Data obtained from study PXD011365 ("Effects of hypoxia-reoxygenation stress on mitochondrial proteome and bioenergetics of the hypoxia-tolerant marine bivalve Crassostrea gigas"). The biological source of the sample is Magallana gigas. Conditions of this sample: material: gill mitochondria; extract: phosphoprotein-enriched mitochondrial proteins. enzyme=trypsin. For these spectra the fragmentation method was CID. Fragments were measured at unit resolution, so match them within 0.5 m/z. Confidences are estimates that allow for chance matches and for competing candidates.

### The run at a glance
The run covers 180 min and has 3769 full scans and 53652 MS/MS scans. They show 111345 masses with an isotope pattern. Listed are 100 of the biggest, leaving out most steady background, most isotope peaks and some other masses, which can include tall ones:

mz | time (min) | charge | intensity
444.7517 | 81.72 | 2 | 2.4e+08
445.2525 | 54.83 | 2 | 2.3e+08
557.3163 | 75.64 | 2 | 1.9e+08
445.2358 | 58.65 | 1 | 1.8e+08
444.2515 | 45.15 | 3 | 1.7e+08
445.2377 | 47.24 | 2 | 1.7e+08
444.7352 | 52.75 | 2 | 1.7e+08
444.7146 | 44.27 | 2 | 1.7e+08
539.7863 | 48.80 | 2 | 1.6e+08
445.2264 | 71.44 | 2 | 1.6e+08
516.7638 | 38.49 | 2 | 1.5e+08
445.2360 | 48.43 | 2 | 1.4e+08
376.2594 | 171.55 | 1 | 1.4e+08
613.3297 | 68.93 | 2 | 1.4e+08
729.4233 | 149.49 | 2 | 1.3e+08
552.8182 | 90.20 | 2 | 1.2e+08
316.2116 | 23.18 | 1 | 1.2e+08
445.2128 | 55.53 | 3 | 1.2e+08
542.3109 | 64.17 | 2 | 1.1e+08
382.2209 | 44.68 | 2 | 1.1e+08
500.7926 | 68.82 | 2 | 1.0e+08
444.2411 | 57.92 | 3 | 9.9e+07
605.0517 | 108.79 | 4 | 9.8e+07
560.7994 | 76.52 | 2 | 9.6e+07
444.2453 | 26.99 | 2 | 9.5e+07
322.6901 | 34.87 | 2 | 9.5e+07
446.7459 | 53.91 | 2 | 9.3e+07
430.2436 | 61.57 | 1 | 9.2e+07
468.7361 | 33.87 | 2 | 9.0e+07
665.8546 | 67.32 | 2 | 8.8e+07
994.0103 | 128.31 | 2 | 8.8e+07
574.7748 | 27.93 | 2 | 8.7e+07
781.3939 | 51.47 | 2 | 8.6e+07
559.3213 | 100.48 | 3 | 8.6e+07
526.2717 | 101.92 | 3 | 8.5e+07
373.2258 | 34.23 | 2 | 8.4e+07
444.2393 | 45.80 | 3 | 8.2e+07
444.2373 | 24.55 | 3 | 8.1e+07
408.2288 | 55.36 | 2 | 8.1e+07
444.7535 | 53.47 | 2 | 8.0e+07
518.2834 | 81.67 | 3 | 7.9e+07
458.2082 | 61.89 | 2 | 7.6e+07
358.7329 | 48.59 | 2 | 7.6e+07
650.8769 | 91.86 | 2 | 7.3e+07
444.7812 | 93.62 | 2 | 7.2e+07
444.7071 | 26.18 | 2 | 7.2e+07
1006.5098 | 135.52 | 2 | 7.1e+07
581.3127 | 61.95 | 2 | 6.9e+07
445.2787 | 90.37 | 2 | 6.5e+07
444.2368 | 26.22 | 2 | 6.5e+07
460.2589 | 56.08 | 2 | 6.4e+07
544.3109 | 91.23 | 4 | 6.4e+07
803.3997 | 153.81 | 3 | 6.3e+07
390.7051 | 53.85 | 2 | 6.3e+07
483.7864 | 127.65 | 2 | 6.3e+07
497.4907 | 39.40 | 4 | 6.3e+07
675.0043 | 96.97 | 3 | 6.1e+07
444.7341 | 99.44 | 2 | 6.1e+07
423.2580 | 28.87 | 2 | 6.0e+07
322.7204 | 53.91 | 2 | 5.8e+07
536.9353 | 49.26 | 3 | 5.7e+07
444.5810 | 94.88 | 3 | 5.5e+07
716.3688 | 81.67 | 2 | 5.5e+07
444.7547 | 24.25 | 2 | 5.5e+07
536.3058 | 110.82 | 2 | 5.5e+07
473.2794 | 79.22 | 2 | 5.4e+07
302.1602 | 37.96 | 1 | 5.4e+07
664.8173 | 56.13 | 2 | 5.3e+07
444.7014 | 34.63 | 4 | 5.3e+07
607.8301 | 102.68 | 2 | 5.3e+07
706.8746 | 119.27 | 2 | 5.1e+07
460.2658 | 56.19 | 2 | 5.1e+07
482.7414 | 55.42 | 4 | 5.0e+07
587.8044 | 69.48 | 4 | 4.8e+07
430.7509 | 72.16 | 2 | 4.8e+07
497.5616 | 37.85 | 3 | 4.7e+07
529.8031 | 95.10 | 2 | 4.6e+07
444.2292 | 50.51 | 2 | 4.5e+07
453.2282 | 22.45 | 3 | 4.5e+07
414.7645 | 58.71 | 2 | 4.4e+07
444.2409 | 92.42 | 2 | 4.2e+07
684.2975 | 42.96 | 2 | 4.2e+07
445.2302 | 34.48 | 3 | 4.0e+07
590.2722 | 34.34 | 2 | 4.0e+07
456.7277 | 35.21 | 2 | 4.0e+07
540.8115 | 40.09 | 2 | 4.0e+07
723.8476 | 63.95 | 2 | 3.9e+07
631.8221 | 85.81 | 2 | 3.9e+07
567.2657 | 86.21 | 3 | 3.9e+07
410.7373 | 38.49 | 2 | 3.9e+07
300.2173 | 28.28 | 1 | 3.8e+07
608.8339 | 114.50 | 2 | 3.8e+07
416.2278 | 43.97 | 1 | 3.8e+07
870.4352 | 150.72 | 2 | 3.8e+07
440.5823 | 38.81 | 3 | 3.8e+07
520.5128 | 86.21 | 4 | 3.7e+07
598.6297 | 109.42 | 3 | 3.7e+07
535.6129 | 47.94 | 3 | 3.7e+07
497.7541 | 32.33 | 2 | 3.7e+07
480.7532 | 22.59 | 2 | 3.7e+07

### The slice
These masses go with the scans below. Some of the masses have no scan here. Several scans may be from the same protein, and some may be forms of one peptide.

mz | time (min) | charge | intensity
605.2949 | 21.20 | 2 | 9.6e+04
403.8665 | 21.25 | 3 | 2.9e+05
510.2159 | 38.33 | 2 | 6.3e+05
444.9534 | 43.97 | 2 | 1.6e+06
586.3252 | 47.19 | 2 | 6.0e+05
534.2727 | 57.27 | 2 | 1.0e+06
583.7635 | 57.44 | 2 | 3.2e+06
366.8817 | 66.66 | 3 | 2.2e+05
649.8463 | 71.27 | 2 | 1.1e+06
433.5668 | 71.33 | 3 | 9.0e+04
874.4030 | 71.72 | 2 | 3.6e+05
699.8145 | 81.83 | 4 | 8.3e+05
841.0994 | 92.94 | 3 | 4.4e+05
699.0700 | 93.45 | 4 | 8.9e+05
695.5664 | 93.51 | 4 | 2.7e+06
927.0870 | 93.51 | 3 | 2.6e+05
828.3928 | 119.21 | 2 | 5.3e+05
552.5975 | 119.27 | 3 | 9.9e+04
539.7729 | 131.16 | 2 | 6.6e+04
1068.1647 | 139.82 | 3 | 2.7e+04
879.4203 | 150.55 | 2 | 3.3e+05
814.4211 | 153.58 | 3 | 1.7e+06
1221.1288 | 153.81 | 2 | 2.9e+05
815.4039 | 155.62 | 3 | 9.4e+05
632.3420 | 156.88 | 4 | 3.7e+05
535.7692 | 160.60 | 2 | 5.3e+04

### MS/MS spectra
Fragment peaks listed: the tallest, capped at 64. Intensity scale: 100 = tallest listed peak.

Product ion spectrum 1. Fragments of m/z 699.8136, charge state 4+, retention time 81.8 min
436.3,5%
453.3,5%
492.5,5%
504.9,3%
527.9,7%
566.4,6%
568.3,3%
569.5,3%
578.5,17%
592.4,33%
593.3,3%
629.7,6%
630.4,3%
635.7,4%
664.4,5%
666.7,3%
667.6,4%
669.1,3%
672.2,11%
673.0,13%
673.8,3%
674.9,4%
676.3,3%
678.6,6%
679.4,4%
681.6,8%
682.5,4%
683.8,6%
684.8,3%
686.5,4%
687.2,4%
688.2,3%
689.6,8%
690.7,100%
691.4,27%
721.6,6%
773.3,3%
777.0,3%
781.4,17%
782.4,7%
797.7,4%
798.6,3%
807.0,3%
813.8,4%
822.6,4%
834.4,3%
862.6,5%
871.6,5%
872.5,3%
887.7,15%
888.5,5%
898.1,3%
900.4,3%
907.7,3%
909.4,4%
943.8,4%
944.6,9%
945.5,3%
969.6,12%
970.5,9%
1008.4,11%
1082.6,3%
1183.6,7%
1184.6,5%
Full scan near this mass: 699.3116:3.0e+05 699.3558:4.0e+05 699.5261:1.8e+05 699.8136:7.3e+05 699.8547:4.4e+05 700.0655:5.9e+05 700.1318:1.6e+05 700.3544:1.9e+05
Candidates:
1. C[Carbamidomethyl]QIHEEWAEGKEEM[Oxidation]LQSQDYLR as its M+1 isotope (moderate, 80%)
From: Alpha-actinin, sarcomeric (CGI_10003110, K1RH58, Magallana gigas), if the peptide is right
Ion assignments: 566.4 [y4], 781.4 [y6], 909.4 [y7], 807.0 [y13²⁺], 871.6 [y14²⁺], 1183.6 [b9], 887.7 [b14²⁺], 1008.4 [b16²⁺], 592.4 [b9²⁺ or b14³⁺], 782.4 [y6 13C], 1184.6 [b9 13C]

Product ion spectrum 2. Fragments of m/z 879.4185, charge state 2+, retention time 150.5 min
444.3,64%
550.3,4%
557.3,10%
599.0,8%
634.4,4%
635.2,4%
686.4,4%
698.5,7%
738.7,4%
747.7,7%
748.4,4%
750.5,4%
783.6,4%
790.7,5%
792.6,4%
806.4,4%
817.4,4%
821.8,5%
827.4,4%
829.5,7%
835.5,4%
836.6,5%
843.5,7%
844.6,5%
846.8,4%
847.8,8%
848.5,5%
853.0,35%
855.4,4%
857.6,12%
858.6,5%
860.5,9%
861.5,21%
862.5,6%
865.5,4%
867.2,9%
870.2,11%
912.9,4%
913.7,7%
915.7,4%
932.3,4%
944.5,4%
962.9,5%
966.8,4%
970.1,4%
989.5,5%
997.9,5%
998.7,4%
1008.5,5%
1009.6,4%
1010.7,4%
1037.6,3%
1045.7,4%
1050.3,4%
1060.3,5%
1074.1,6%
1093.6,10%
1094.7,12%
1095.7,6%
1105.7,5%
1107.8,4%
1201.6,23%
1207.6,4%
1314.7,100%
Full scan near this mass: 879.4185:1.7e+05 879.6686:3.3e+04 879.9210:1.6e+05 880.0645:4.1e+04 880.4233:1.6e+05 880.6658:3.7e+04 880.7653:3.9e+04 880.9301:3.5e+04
Candidates:
1. [Acetyl]-AELTQLMDQEIPDGR (moderate, 80%)
From: SH3 domain-containing protein (A0A8W8N5T3, Magallana gigas), if the peptide is right
Ion assignments: 444.3 [y4], 557.3 [y5], 686.4 [y6], 698.5 [b6], 829.5 [b7], 944.5 [b8], 1201.6 [b10], 1314.7 [b11], 870.2 [precursor-H2O²⁺]

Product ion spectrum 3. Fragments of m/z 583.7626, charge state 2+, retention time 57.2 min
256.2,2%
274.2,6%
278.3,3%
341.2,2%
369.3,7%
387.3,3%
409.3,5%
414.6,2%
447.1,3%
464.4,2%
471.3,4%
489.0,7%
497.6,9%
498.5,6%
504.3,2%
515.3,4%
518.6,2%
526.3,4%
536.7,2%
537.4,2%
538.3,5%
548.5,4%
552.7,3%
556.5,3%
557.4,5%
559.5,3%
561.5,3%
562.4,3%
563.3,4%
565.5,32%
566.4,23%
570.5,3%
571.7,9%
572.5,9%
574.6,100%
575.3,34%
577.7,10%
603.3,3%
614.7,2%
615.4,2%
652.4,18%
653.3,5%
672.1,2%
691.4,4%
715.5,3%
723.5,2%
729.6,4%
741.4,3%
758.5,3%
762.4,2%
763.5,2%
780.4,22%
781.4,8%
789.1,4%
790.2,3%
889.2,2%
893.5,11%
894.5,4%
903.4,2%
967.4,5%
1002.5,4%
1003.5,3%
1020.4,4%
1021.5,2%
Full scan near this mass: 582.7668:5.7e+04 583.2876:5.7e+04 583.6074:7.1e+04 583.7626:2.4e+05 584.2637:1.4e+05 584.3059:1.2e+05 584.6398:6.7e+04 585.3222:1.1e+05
Candidates:
1. DGTLQNEMMK (very high, 99%)
From: Alpha-actinin, sarcomeric (CGI_10003110, K1RH58, Magallana gigas)
Ion assignments: 278.3 [y2], 409.3 [y3], 538.3 [y4], 652.4 [y5], 780.4 [y6], 893.5 [y7], 526.3 [y9²⁺], 274.2 [b3], 387.3 [b4], 515.3 [b5], 758.5 [b7], 1020.4 [b9], 762.4 [y6-H2O], 763.5 [y6-NH3], 256.2 [b3-H2O], 369.3 [b4-H2O], 741.4 [b7-NH3], 1002.5 [b9-H2O], 574.6 [precursor-H2O²⁺], 653.3 [y5 13C], 781.4 [y6 13C], 894.5 [y7 13C], 1021.5 [b9 13C]

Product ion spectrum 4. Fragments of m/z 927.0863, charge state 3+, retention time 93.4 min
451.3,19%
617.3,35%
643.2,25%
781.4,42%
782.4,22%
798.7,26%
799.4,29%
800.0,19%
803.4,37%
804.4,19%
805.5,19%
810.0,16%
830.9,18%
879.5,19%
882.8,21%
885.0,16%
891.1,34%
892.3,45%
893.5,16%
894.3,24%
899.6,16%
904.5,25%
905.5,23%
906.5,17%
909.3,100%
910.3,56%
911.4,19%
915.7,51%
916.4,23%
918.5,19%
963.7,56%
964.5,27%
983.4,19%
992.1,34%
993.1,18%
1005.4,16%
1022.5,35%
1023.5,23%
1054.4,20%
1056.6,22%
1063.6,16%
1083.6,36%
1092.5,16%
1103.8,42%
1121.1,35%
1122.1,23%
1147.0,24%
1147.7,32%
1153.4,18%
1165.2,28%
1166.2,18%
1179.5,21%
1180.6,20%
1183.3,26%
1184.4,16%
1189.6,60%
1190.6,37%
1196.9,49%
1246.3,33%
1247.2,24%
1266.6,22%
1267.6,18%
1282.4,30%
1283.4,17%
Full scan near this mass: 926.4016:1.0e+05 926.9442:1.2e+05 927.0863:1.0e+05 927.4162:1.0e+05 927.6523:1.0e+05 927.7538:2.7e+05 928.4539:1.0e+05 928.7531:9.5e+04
Candidates:
1. C[Carbamidomethyl]QIHEEWAEGKEEMLQSQDYLR (very high, 99%)
From: Alpha-actinin, sarcomeric (CGI_10003110, K1RH58, Magallana gigas)
Ion assignments: 451.3 [y3], 781.4 [y6], 909.3 [y7], 1022.5 [y8], 1153.4 [y9], 1282.4 [y10], 798.7 [y13²⁺], 992.1 [y16²⁺], 1056.6 [y17²⁺], 1121.1 [y18²⁺], 1189.6 [y19²⁺], 983.4 [b7], 1054.4 [b8], 1183.3 [b9], 879.5 [b14²⁺], 1005.4 [y8-NH3], 1246.3 [b20²⁺ or y20²⁺], 782.4 [y6 13C], 910.3 [y7 13C], 1023.5 [y8 13C], 1184.4 [b9 13C], 1283.4 [y10 13C]

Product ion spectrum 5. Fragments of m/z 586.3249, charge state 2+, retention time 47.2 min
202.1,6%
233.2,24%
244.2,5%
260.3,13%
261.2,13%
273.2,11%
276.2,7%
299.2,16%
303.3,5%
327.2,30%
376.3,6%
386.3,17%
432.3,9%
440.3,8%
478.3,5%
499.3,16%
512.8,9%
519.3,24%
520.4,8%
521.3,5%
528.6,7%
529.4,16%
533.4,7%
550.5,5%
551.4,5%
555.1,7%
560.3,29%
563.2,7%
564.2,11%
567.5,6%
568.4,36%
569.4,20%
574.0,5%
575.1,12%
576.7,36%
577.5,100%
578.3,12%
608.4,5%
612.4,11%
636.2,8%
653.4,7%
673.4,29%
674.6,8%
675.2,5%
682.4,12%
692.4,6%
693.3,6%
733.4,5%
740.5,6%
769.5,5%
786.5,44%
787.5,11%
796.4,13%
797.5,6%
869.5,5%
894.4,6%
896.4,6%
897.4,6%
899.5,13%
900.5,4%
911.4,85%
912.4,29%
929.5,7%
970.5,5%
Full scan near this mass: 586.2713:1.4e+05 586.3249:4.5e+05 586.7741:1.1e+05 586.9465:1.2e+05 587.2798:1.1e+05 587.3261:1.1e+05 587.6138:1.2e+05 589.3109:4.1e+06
Candidates:
1. NSAIILQEQR (very high, 99%)
From: B box-type domain-containing protein (A0A8W8JAE1, Magallana gigas)
Ion assignments: 303.3 [y2], 432.3 [y3], 560.3 [y4], 673.4 [y5], 786.5 [y6], 899.5 [y7], 970.5 [y8], 529.4 [y9²⁺], 202.1 [b2], 273.2 [b3], 386.3 [b4], 499.3 [b5], 612.4 [b6], 740.5 [b7], 869.5 [b8], 769.5 [y6-NH3], 577.5 [precursor-H2O²⁺], 674.6 [y5 13C], 787.5 [y6 13C], 900.5 [y7 13C]

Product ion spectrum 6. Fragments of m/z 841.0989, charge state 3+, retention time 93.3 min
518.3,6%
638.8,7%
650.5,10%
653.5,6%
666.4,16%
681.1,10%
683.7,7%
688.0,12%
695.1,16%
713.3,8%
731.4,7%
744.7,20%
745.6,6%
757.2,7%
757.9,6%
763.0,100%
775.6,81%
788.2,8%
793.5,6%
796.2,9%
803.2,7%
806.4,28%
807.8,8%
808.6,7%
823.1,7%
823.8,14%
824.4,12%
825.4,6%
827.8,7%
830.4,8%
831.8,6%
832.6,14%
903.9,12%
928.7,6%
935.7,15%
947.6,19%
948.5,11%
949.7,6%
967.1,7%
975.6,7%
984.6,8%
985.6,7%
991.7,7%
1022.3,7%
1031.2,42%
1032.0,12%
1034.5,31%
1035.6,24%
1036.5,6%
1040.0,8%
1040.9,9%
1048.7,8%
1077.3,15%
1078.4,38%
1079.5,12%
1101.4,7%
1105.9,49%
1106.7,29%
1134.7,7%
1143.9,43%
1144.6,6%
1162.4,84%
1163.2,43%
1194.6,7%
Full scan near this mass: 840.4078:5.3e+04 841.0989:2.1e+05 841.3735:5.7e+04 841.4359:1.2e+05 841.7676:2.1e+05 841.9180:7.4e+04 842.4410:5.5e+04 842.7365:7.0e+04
Candidates:
1. VVIGGQVEEGEKYVSPTVLTDC[Propionamide]K (moderate, 70%)
From: Aldehyde dehydrogenase (A0A8W8N9P1, Magallana gigas), if the peptide is right
Ion assignments: 650.5 [y5], 947.6 [y8], 1034.5 [y9], 1048.7 [y18²⁺], 1077.3 [y19²⁺], 1105.9 [y20²⁺], 1162.4 [y21²⁺], 653.5 [b7], 695.1 [b13²⁺], 744.7 [b14²⁺], 788.2 [b15²⁺], 948.5 [y8 13C], 1035.6 [y9 13C]

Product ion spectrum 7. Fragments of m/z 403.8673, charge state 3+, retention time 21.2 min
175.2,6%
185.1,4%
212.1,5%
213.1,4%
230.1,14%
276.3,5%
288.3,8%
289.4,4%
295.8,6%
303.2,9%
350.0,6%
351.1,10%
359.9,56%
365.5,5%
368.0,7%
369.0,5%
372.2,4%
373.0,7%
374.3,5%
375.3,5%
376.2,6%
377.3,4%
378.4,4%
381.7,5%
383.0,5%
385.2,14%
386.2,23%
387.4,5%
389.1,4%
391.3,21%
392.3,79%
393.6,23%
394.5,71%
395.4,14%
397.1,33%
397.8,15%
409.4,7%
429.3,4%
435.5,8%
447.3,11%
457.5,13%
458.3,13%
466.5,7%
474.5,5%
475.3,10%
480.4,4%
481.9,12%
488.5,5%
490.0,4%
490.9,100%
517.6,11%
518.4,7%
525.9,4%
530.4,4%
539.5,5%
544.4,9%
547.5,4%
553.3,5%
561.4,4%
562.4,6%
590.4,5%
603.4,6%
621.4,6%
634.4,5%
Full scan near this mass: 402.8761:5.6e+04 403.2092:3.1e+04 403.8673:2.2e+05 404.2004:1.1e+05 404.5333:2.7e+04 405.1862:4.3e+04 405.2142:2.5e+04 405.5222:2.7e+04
Candidates:
1. DNYVQATDKR (very high, 99%)
From: SH3 domain-containing protein (A0A8W8N5T3, Magallana gigas)
Ion assignments: 175.2 [y1], 303.2 [y2], 590.4 [y5], 359.9 [y6²⁺], 490.9 [y8²⁺], 230.1 [b2], 397.1 [b7²⁺], 481.9 [y8-H2O²⁺], 397.8 [precursor-H2O³⁺]

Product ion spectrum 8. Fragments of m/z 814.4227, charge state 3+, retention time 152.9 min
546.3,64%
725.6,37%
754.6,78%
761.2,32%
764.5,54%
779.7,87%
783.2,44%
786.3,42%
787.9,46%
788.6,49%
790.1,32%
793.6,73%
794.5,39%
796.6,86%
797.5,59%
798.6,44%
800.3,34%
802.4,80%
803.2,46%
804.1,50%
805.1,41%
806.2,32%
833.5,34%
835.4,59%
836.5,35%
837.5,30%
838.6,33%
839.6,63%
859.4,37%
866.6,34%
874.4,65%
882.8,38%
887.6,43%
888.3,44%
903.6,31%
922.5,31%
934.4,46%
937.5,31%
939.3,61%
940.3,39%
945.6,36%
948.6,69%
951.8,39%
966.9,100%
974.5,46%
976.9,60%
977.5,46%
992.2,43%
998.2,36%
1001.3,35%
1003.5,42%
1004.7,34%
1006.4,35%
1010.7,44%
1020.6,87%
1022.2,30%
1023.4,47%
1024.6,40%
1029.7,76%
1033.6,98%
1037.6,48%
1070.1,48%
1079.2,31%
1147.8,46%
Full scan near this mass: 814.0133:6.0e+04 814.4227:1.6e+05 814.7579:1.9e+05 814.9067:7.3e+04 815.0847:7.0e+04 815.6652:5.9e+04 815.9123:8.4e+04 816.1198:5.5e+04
Candidates:
1. ANVVGPWIENQLDAVASMGIQTK (high, 90%)
From: Alpha-actinin, sarcomeric (CGI_10003110, K1RH58, Magallana gigas)
Ion assignments: 546.3 [y5], 764.5 [y7], 835.4 [y8], 934.4 [y9], 859.4 [y16²⁺], 1001.3 [y18²⁺], 1029.7 [y19²⁺], 1079.2 [y20²⁺], 754.6 [b14²⁺], 804.1 [b15²⁺], 839.6 [b16²⁺], 1033.6 [b20²⁺], 836.5 [y8 13C]

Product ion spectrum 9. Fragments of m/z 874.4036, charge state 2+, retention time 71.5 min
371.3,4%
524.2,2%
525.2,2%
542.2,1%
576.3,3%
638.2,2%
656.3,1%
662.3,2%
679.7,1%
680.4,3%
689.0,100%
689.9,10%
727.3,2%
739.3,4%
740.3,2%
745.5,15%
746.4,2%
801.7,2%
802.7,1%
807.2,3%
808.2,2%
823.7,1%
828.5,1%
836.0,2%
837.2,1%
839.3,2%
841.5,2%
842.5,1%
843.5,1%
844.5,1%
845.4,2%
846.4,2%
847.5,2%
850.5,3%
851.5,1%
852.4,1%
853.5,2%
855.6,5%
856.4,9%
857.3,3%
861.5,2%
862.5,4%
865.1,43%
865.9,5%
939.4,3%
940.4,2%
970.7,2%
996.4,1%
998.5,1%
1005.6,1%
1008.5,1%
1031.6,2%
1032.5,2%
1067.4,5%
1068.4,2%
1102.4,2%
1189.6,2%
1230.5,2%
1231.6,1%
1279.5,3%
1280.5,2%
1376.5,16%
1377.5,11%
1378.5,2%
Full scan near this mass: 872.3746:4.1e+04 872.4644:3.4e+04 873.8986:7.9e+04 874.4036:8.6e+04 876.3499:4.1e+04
Candidates:
1. QELPPDQAEYC[Carbamidomethyl]IQR as its M+1 isotope (high, 90%)
From: Alpha-actinin, sarcomeric (CGI_10003110, K1RH58, Magallana gigas)
Ion assignments: 576.3 [y4], 739.3 [y5], 939.4 [y7], 1067.4 [y8], 1279.5 [y10], 1376.5 [y11], 689.0 [y11²⁺], 745.5 [y12²⁺], 371.3 [b3], 850.5 [y6-H2O], 862.5 [b8-NH3], 865.1 [precursor-H2O²⁺], 740.3 [y5 13C], 851.5 [y6-H2O 13C], 940.4 [y7 13C], 1068.4 [y8 13C], 1280.5 [y10 13C], 1377.5 [y11 13C]

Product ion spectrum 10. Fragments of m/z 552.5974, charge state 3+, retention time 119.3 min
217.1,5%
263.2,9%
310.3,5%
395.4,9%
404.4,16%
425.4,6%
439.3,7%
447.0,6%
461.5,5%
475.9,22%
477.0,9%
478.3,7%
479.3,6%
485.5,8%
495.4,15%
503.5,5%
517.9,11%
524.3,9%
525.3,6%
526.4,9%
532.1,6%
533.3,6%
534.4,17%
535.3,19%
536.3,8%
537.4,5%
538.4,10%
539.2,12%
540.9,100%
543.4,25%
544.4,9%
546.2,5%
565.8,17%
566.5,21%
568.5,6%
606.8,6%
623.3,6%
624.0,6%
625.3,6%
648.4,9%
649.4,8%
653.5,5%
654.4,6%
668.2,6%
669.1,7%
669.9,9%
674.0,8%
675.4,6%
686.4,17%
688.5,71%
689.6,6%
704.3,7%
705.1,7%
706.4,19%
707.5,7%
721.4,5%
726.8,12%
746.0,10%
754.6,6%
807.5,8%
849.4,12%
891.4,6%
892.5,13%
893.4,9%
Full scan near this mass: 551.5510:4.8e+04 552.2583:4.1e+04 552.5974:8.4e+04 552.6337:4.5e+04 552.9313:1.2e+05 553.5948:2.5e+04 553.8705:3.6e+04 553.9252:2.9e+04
Candidates:
1. FDYIFYTGNTMVGK (very high, 99%)
From: Aldehyde dehydrogenase (A0A8W8N9P1, Magallana gigas)
Ion assignments: 535.3 [y5], 649.4 [y6], 706.4 [y7], 807.5 [y8], 404.4 [y8²⁺], 263.2 [b2], 539.2 [b4], 686.4 [b5], 849.4 [b6], 475.9 [b7²⁺], 726.8 [b12²⁺], 688.5 [y12-H2O²⁺], 495.4 [b8-H2O²⁺], 536.3 [y5 13C], 707.5 [y7 13C]

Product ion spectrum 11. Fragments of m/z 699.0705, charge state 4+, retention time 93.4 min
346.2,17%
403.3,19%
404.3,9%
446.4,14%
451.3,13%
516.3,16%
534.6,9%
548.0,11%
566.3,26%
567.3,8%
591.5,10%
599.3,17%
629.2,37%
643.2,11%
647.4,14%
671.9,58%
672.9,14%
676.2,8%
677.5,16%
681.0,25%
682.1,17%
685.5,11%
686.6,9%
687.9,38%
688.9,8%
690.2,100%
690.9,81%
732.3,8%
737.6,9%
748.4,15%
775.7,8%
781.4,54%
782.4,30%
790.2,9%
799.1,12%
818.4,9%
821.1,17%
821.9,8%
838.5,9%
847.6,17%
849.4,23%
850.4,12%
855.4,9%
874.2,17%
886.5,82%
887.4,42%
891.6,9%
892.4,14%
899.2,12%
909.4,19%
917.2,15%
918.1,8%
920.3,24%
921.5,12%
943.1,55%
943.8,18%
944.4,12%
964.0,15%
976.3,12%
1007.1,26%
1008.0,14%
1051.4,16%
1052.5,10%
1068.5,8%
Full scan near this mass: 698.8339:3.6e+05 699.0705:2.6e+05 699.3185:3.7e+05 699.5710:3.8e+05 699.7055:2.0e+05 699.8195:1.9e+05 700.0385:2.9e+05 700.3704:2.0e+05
Relative to scan 4, this peptide measures about 14.02 Da heavier. Recurring here: scan 4's y3, y6, y7 and y13²⁺. Moved by the same mass, divided by the ion's charge: scan 4's b8 to 1068.5, b14²⁺ to 886.5.
Candidates:
1. C[Carbamidomethyl]QIHE[Methyl]EWAEGKEEMLQSQDYLR (low, 60%)
2. C[Carbamidomethyl]QIHEE[Methyl]WAEGKEEMLQSQDYLR (very low, 20%)
These differ only in where the modification sits.
From: Alpha-actinin, sarcomeric (CGI_10003110, K1RH58, Magallana gigas)
Ion assignments for the first candidate: 451.3 [y3], 566.3 [y4], 781.4 [y6], 909.4 [y7], 799.1 [y13²⁺], 899.2 [y15²⁺], 1068.5 [b8], 599.3 [b9²⁺], 821.1 [b13²⁺], 886.5 [b14²⁺], 943.1 [b15²⁺], 629.2 [b15³⁺], 1007.1 [b16²⁺], 671.9 [b16³⁺], 1051.4 [b8-NH3], 567.3 [y4 13C], 782.4 [y6 13C], 1052.5 [b8-NH3 13C]

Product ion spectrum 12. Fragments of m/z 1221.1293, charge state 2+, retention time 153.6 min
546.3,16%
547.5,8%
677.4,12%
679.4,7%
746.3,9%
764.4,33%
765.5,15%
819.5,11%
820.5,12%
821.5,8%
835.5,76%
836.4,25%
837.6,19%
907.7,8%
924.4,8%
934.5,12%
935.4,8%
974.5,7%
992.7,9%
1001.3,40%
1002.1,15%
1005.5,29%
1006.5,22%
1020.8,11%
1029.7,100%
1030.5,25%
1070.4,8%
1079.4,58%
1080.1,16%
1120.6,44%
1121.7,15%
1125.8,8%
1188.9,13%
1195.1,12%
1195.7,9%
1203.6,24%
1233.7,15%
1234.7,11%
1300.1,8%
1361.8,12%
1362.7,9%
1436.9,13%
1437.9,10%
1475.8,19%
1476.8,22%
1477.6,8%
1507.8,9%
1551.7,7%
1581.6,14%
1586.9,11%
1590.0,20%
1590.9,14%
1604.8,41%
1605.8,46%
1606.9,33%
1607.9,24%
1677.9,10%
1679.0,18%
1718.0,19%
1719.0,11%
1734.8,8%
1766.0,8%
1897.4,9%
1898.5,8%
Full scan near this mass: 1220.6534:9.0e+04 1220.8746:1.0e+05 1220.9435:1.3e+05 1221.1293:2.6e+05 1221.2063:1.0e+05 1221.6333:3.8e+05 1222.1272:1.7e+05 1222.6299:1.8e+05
The same neutral mass as scan 8, in a different charge state. The peaks in common include that scan's y5, y7, y8, y9, y18²⁺, y19²⁺ and y20²⁺.
Candidates:
1. ANVVGPWIENQLDAVASMGIQTK (very high, 99%)
From: Alpha-actinin, sarcomeric (CGI_10003110, K1RH58, Magallana gigas)
Ion assignments: 546.3 [y5], 677.4 [y6], 764.4 [y7], 835.5 [y8], 934.5 [y9], 1005.5 [y10], 1120.6 [y11], 1233.7 [y12], 1361.8 [y13], 1475.8 [y14], 1604.8 [y15], 1718.0 [y16], 1001.3 [y18²⁺], 1029.7 [y19²⁺], 1079.4 [y20²⁺], 1436.9 [b13], 1507.8 [b14], 1677.9 [b16], 1586.9 [y15-H2O], 819.5 [b8-H2O], 820.5 [b8-NH3], 547.5 [y5 13C], 765.5 [y7 13C], 821.5 [b8-NH3 13C], 836.4 [y8 13C], 935.4 [y9 13C], 1006.5 [y10 13C], 1121.7 [y11 13C], 1234.7 [y12 13C], 1362.7 [y13 13C], 1437.9 [b13 13C], 1605.8 [y15 13C], 1719.0 [y16 13C]

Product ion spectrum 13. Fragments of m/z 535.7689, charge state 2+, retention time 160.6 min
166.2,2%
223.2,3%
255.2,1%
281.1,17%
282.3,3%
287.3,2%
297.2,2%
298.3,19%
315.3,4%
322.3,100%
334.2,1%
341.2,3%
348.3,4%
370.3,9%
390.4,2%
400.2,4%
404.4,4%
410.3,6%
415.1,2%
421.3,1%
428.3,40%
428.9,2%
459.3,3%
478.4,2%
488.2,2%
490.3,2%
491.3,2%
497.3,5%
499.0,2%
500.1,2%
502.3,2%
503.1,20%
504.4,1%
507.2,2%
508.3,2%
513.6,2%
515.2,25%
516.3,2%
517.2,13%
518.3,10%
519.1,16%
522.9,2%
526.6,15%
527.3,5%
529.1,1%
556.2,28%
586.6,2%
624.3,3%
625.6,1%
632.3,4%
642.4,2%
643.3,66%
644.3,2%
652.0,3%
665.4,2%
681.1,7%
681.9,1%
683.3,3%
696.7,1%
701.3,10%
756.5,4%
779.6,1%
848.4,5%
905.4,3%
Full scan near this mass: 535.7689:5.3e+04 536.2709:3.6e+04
Candidates:
1. SGGLLSWFGF (very high, 99%)
From: Aldehyde dehydrogenase (A0A8W8N9P1, Magallana gigas)
Ion assignments: 223.2 [y2], 370.3 [y3], 556.2 [y4], 643.3 [y5], 756.5 [y6], 315.3 [b4], 428.3 [b5], 515.2 [b6], 701.3 [b7], 848.4 [b8], 905.4 [b9], 410.3 [b5-H2O], 497.3 [b6-H2O], 683.3 [b7-H2O], 526.6 [precursor-H2O²⁺], 516.3 [b6 13C], 644.3 [y5 13C]

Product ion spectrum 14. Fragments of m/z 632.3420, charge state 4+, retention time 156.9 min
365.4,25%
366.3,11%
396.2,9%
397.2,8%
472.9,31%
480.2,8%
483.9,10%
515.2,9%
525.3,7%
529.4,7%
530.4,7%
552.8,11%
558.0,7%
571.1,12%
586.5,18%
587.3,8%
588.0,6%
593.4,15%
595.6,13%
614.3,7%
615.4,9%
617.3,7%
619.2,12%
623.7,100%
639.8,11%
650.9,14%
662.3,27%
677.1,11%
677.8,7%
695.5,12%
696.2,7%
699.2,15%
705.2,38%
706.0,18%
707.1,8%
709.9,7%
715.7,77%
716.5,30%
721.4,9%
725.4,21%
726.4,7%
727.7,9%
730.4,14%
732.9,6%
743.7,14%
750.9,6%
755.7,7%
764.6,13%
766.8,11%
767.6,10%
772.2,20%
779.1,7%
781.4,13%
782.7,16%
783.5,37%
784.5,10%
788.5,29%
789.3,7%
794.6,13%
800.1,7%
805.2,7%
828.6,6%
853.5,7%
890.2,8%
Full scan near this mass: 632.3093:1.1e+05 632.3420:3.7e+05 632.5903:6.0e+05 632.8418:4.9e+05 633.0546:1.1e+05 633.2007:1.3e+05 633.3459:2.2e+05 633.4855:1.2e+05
Candidates:
1. QGLDEAEKILEKIDTLHLDFAK (very high, 99%)
From: Alpha-actinin, sarcomeric (CGI_10003110, K1RH58, Magallana gigas)
Ion assignments: 365.4 [y3], 593.4 [y5], 730.4 [y6], 472.9 [y8²⁺], 650.9 [y11²⁺], 715.7 [y12²⁺], 772.2 [y13²⁺], 828.6 [y14²⁺], 705.2 [y18³⁺], 614.3 [b6], 396.2 [b4-H2O], 525.3 [b5-H2O], 853.5 [b8-H2O]

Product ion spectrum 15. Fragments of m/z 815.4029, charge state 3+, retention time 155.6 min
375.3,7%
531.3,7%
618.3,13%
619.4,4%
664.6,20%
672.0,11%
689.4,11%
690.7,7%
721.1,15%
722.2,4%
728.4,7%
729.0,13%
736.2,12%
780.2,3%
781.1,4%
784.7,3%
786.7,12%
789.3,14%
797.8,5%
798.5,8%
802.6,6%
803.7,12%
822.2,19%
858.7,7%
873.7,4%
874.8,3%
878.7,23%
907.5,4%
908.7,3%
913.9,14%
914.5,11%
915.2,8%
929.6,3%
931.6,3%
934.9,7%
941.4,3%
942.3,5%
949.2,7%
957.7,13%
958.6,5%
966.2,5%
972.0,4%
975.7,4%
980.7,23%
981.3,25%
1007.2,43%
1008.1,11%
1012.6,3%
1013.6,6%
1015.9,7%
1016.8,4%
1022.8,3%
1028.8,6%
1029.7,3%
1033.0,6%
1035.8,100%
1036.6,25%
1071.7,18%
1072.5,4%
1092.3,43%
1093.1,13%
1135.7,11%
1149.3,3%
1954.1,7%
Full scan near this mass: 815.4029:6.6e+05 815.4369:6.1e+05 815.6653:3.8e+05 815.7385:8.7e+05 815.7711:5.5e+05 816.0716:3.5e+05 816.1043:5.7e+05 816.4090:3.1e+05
Candidates:
1. [Gln->pyro-Glu]-QTLPEADKEFNAIMALASEVQR (high, 90%)
From: Alpha-actinin, sarcomeric (CGI_10003110, K1RH58, Magallana gigas)
Ion assignments: 531.3 [y4], 618.3 [y5], 689.4 [y6], 802.6 [y7], 664.6 [b12²⁺], 721.1 [b13²⁺], 786.7 [b14²⁺], 822.2 [b15²⁺], 878.7 [b16²⁺], 913.9 [b17²⁺], 957.7 [b18²⁺], 1071.7 [b20²⁺], 1135.7 [b21²⁺], 781.1 [y14-H2O²⁺], 619.4 [y5 13C]

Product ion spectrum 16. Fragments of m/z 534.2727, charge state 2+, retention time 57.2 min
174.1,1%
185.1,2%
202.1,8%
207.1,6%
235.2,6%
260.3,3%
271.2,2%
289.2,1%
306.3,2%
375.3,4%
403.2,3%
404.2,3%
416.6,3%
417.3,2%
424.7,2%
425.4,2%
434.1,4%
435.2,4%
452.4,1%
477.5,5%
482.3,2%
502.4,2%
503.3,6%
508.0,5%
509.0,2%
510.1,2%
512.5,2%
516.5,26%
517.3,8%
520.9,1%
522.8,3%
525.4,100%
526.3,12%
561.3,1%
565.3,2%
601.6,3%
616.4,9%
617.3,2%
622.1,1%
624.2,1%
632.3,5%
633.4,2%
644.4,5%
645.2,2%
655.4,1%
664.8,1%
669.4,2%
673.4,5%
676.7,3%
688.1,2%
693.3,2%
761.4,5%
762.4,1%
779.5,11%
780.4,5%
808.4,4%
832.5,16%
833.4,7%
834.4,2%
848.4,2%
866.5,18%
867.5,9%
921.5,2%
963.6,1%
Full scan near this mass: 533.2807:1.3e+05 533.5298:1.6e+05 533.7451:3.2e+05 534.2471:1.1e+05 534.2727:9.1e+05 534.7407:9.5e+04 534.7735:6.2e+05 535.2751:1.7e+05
Candidates:
1. NSSYLQDLK (very high, 99%)
From: Spinster-like protein 1 (CGI_10010034, K1QTC7, Magallana gigas)
Ion assignments: 260.3 [y2], 375.3 [y3], 503.3 [y4], 616.4 [y5], 779.5 [y6], 866.5 [y7], 477.5 [y8²⁺], 202.1 [b2], 565.3 [b5], 808.4 [b7], 921.5 [b8], 761.4 [y6-H2O], 848.4 [y7-H2O], 435.2 [b4-NH3], 525.4 [precursor-H2O²⁺], 617.3 [y5 13C], 867.5 [y7 13C]

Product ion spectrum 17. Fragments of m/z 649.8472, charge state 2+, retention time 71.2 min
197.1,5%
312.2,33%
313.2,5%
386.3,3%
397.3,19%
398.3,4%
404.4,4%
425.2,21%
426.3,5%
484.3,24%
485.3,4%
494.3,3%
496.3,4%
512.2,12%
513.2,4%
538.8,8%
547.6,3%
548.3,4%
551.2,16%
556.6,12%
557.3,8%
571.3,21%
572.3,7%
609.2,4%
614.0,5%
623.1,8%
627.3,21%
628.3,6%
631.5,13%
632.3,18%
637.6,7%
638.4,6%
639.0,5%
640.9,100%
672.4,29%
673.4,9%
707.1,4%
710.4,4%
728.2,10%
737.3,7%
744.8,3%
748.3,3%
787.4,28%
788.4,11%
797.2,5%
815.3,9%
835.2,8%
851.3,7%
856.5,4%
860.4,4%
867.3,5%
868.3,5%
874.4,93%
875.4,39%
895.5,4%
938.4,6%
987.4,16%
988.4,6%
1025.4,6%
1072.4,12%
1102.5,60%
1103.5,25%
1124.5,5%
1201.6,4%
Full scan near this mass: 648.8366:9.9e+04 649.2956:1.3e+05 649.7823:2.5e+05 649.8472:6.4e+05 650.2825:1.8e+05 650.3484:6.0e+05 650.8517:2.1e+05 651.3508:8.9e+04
Candidates:
1. PVDISDTSPIVR (very high, 99%)
From: Spinster-like protein 1 (CGI_10010034, K1QTC7, Magallana gigas)
Ion assignments: 484.3 [y4], 571.3 [y5], 672.4 [y6], 787.4 [y7], 874.4 [y8], 987.4 [y9], 1102.5 [y10], 1201.6 [y11], 197.1 [b2], 312.2 [b3], 425.2 [b4], 512.2 [b5], 627.3 [b6], 728.2 [b7], 815.3 [b8], 1025.4 [b10], 1124.5 [b11], 856.5 [y8-H2O], 609.2 [b6-H2O], 710.4 [b7-H2O], 397.3 [a4], 640.9 [precursor-H2O²⁺], 426.3 [b4 13C], 485.3 [y4 13C], 513.2 [b5 13C], 572.3 [y5 13C], 628.3 [b6 13C], 673.4 [y6 13C], 788.4 [y7 13C], 875.4 [y8 13C], 988.4 [y9 13C], 1103.5 [y10 13C]

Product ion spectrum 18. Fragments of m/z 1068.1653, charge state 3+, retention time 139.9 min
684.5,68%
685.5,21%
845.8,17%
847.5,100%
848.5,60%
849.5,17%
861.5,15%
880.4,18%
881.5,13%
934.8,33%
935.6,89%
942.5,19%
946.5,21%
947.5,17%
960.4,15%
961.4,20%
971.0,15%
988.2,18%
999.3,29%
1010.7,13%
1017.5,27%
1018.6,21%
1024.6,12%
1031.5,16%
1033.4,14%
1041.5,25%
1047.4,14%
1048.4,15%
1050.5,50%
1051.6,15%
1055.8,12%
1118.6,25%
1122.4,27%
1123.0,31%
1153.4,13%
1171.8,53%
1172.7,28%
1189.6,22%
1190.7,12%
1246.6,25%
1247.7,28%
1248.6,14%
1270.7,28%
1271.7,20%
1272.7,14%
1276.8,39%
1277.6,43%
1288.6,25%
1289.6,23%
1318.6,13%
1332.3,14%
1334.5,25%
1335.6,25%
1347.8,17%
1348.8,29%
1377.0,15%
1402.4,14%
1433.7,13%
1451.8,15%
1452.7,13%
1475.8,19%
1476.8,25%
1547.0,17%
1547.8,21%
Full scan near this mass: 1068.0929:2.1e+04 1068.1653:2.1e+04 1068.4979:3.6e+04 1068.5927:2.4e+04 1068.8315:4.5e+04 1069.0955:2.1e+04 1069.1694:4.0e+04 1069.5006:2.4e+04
Candidates:
1. ESPSSYPIVVM[Oxidation]GAPGFSNNDGTVGAMGIFER (low, 60%)
From: Integrin alpha first immunoglubulin-like domain-containing protein (A0A8W8MF58, Magallana gigas), if the peptide is right
Ion assignments: 880.4 [y8], 934.8 [y18²⁺], 999.3 [y20²⁺], 1122.4 [y22²⁺], 1171.8 [y23²⁺], 1276.8 [y25²⁺], 861.5 [b8], 960.4 [b9], 1334.5 [b13], 1033.4 [b20²⁺], 1377.0 [b28²⁺], 942.5 [b9-H2O], 1041.5 [b10-H2O], 1024.6 [b20-H2O²⁺], 1335.6 [b13 13C]

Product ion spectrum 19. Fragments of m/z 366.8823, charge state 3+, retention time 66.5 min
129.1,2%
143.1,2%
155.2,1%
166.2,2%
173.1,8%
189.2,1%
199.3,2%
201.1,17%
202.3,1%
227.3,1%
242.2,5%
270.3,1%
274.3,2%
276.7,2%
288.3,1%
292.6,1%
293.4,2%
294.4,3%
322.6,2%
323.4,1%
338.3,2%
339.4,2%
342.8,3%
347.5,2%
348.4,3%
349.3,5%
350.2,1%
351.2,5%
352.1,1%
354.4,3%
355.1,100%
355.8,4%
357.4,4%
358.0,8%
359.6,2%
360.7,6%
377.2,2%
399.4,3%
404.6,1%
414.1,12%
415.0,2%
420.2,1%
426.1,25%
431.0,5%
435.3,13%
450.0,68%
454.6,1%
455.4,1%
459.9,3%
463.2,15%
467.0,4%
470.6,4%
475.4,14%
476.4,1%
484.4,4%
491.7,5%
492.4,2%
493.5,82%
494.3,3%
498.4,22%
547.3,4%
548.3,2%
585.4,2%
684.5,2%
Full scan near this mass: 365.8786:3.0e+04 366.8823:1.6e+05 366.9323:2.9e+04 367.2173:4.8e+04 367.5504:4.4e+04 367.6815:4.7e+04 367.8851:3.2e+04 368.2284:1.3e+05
Candidates:
1. LSTIHWLTK (very high, 99%)
From: Aldehyde dehydrogenase (A0A8W8N9P1, Magallana gigas)
Ion assignments: 547.3 [y4], 342.8 [y5²⁺], 399.4 [y6²⁺], 450.0 [y7²⁺], 493.5 [y8²⁺], 201.1 [b2], 276.7 [b5²⁺], 426.1 [b7²⁺], 129.1 [y1-H2O], 173.1 [a2], 548.3 [y4 13C]

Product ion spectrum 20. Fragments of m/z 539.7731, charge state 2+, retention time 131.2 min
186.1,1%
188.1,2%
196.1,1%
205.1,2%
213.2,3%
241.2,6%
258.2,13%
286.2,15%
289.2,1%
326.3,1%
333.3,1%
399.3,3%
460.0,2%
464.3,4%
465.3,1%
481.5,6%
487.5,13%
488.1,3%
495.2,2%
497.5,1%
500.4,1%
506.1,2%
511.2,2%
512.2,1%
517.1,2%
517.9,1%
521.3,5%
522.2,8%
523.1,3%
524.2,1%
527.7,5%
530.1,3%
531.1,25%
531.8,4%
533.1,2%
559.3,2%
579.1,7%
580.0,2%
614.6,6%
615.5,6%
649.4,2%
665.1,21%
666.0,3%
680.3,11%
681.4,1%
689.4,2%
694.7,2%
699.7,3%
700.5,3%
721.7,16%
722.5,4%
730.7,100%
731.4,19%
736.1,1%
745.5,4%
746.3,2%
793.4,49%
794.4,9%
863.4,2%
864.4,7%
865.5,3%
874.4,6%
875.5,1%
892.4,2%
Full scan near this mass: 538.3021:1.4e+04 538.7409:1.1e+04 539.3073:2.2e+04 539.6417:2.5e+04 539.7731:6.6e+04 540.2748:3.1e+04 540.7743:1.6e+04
Candidates:
1. WVLTDMKW (very high, 99%)
From: Polypeptide N-acetylgalactosaminyltransferase (A0A8W8MGG8, Magallana gigas)
Ion assignments: 464.3 [y3], 680.3 [y5], 793.4 [y6], 286.2 [b2], 399.3 [b3], 258.2 [a2], 531.1 [precursor-H2O²⁺], 465.3 [y3 13C], 681.4 [y5 13C], 794.4 [y6 13C]

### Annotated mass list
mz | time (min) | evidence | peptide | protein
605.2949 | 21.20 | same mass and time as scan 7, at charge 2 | DNYVQATDKR | SH3 domain-containing protein (A0A8W8N5T3)
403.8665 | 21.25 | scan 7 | DNYVQATDKR | SH3 domain-containing protein (A0A8W8N5T3)
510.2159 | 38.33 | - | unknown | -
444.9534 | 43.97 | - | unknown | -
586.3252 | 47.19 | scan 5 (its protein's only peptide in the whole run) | NSAIILQEQR | B box-type domain-containing protein (A0A8W8JAE1) (rests on one peptide)
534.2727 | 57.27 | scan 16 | NSSYLQDLK | Spinster-like protein 1 (K1QTC7)
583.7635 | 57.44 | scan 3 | DGTLQNEMMK | Alpha-actinin, sarcomeric (K1RH58)
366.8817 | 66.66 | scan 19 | LSTIHWLTK | Aldehyde dehydrogenase (A0A8W8N9P1)
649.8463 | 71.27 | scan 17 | PVDISDTSPIVR | Spinster-like protein 1 (K1QTC7)
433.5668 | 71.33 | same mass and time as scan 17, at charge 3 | PVDISDTSPIVR | Spinster-like protein 1 (K1QTC7)
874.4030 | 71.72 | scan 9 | QELPPDQAEYC[Carbamidomethyl]IQR as its M+1 isotope | Alpha-actinin, sarcomeric (K1RH58)
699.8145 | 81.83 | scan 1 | C[Carbamidomethyl]QIHEEWAEGKEEM[Oxidation]LQSQDYLR as its M+1 isotope (uncertain) | Alpha-actinin, sarcomeric (K1RH58), if the peptide is right
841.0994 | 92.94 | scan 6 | VVIGGQVEEGEKYVSPTVLTDC[Propionamide]K (uncertain) | Aldehyde dehydrogenase (A0A8W8N9P1), if the peptide is right
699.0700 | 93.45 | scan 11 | C[Carbamidomethyl]QIHE[Methyl]EWAEGKEEMLQSQDYLR (site uncertain) | Alpha-actinin, sarcomeric (K1RH58)
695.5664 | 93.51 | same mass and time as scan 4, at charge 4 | C[Carbamidomethyl]QIHEEWAEGKEEMLQSQDYLR | Alpha-actinin, sarcomeric (K1RH58)
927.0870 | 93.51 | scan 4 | C[Carbamidomethyl]QIHEEWAEGKEEMLQSQDYLR | Alpha-actinin, sarcomeric (K1RH58)
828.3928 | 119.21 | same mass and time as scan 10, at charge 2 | FDYIFYTGNTMVGK | Aldehyde dehydrogenase (A0A8W8N9P1)
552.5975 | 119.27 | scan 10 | FDYIFYTGNTMVGK | Aldehyde dehydrogenase (A0A8W8N9P1)
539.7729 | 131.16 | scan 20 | WVLTDMKW | Polypeptide N-acetylgalactosaminyltransferase (A0A8W8MGG8)
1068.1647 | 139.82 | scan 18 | ESPSSYPIVVM[Oxidation]GAPGFSNNDGTVGAMGIFER (uncertain) | Integrin alpha first immunoglubulin-like domain-containing protein (A0A8W8MF58), if the peptide is right
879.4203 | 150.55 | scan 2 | [Acetyl]-AELTQLMDQEIPDGR (uncertain) | SH3 domain-containing protein (A0A8W8N5T3), if the peptide is right
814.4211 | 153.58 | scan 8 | ANVVGPWIENQLDAVASMGIQTK | Alpha-actinin, sarcomeric (K1RH58)
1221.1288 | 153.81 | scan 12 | ANVVGPWIENQLDAVASMGIQTK | Alpha-actinin, sarcomeric (K1RH58)
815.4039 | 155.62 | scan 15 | [Gln->pyro-Glu]-QTLPEADKEFNAIMALASEVQR | Alpha-actinin, sarcomeric (K1RH58)
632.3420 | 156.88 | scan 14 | QGLDEAEKILEKIDTLHLDFAK | Alpha-actinin, sarcomeric (K1RH58)
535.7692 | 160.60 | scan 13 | SGGLLSWFGF | Aldehyde dehydrogenase (A0A8W8N9P1)

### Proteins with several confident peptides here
- Scans 3, 4, 8, 9, 11, 12, 14 and 15: 6 peptides of Alpha-actinin, sarcomeric (CGI_10003110, K1RH58, Magallana gigas). These scans cover residues 392-413, 484-505, 545-566, 603-612, 627-649 and 838-851 of its 880 residues. Scan 1 may belong here too.
- Scans 10, 13 and 19: 3 peptides of Aldehyde dehydrogenase (A0A8W8N9P1, Magallana gigas). These scans cover residues 181-194, 451-459 and 464-473 of its 473 residues. Scan 6 may belong here too.
- Scans 16 and 17: 2 peptides of Spinster-like protein 1 (CGI_10010034, K1QTC7, Magallana gigas). These scans cover residues 18-29 and 251-259 of its 529 residues.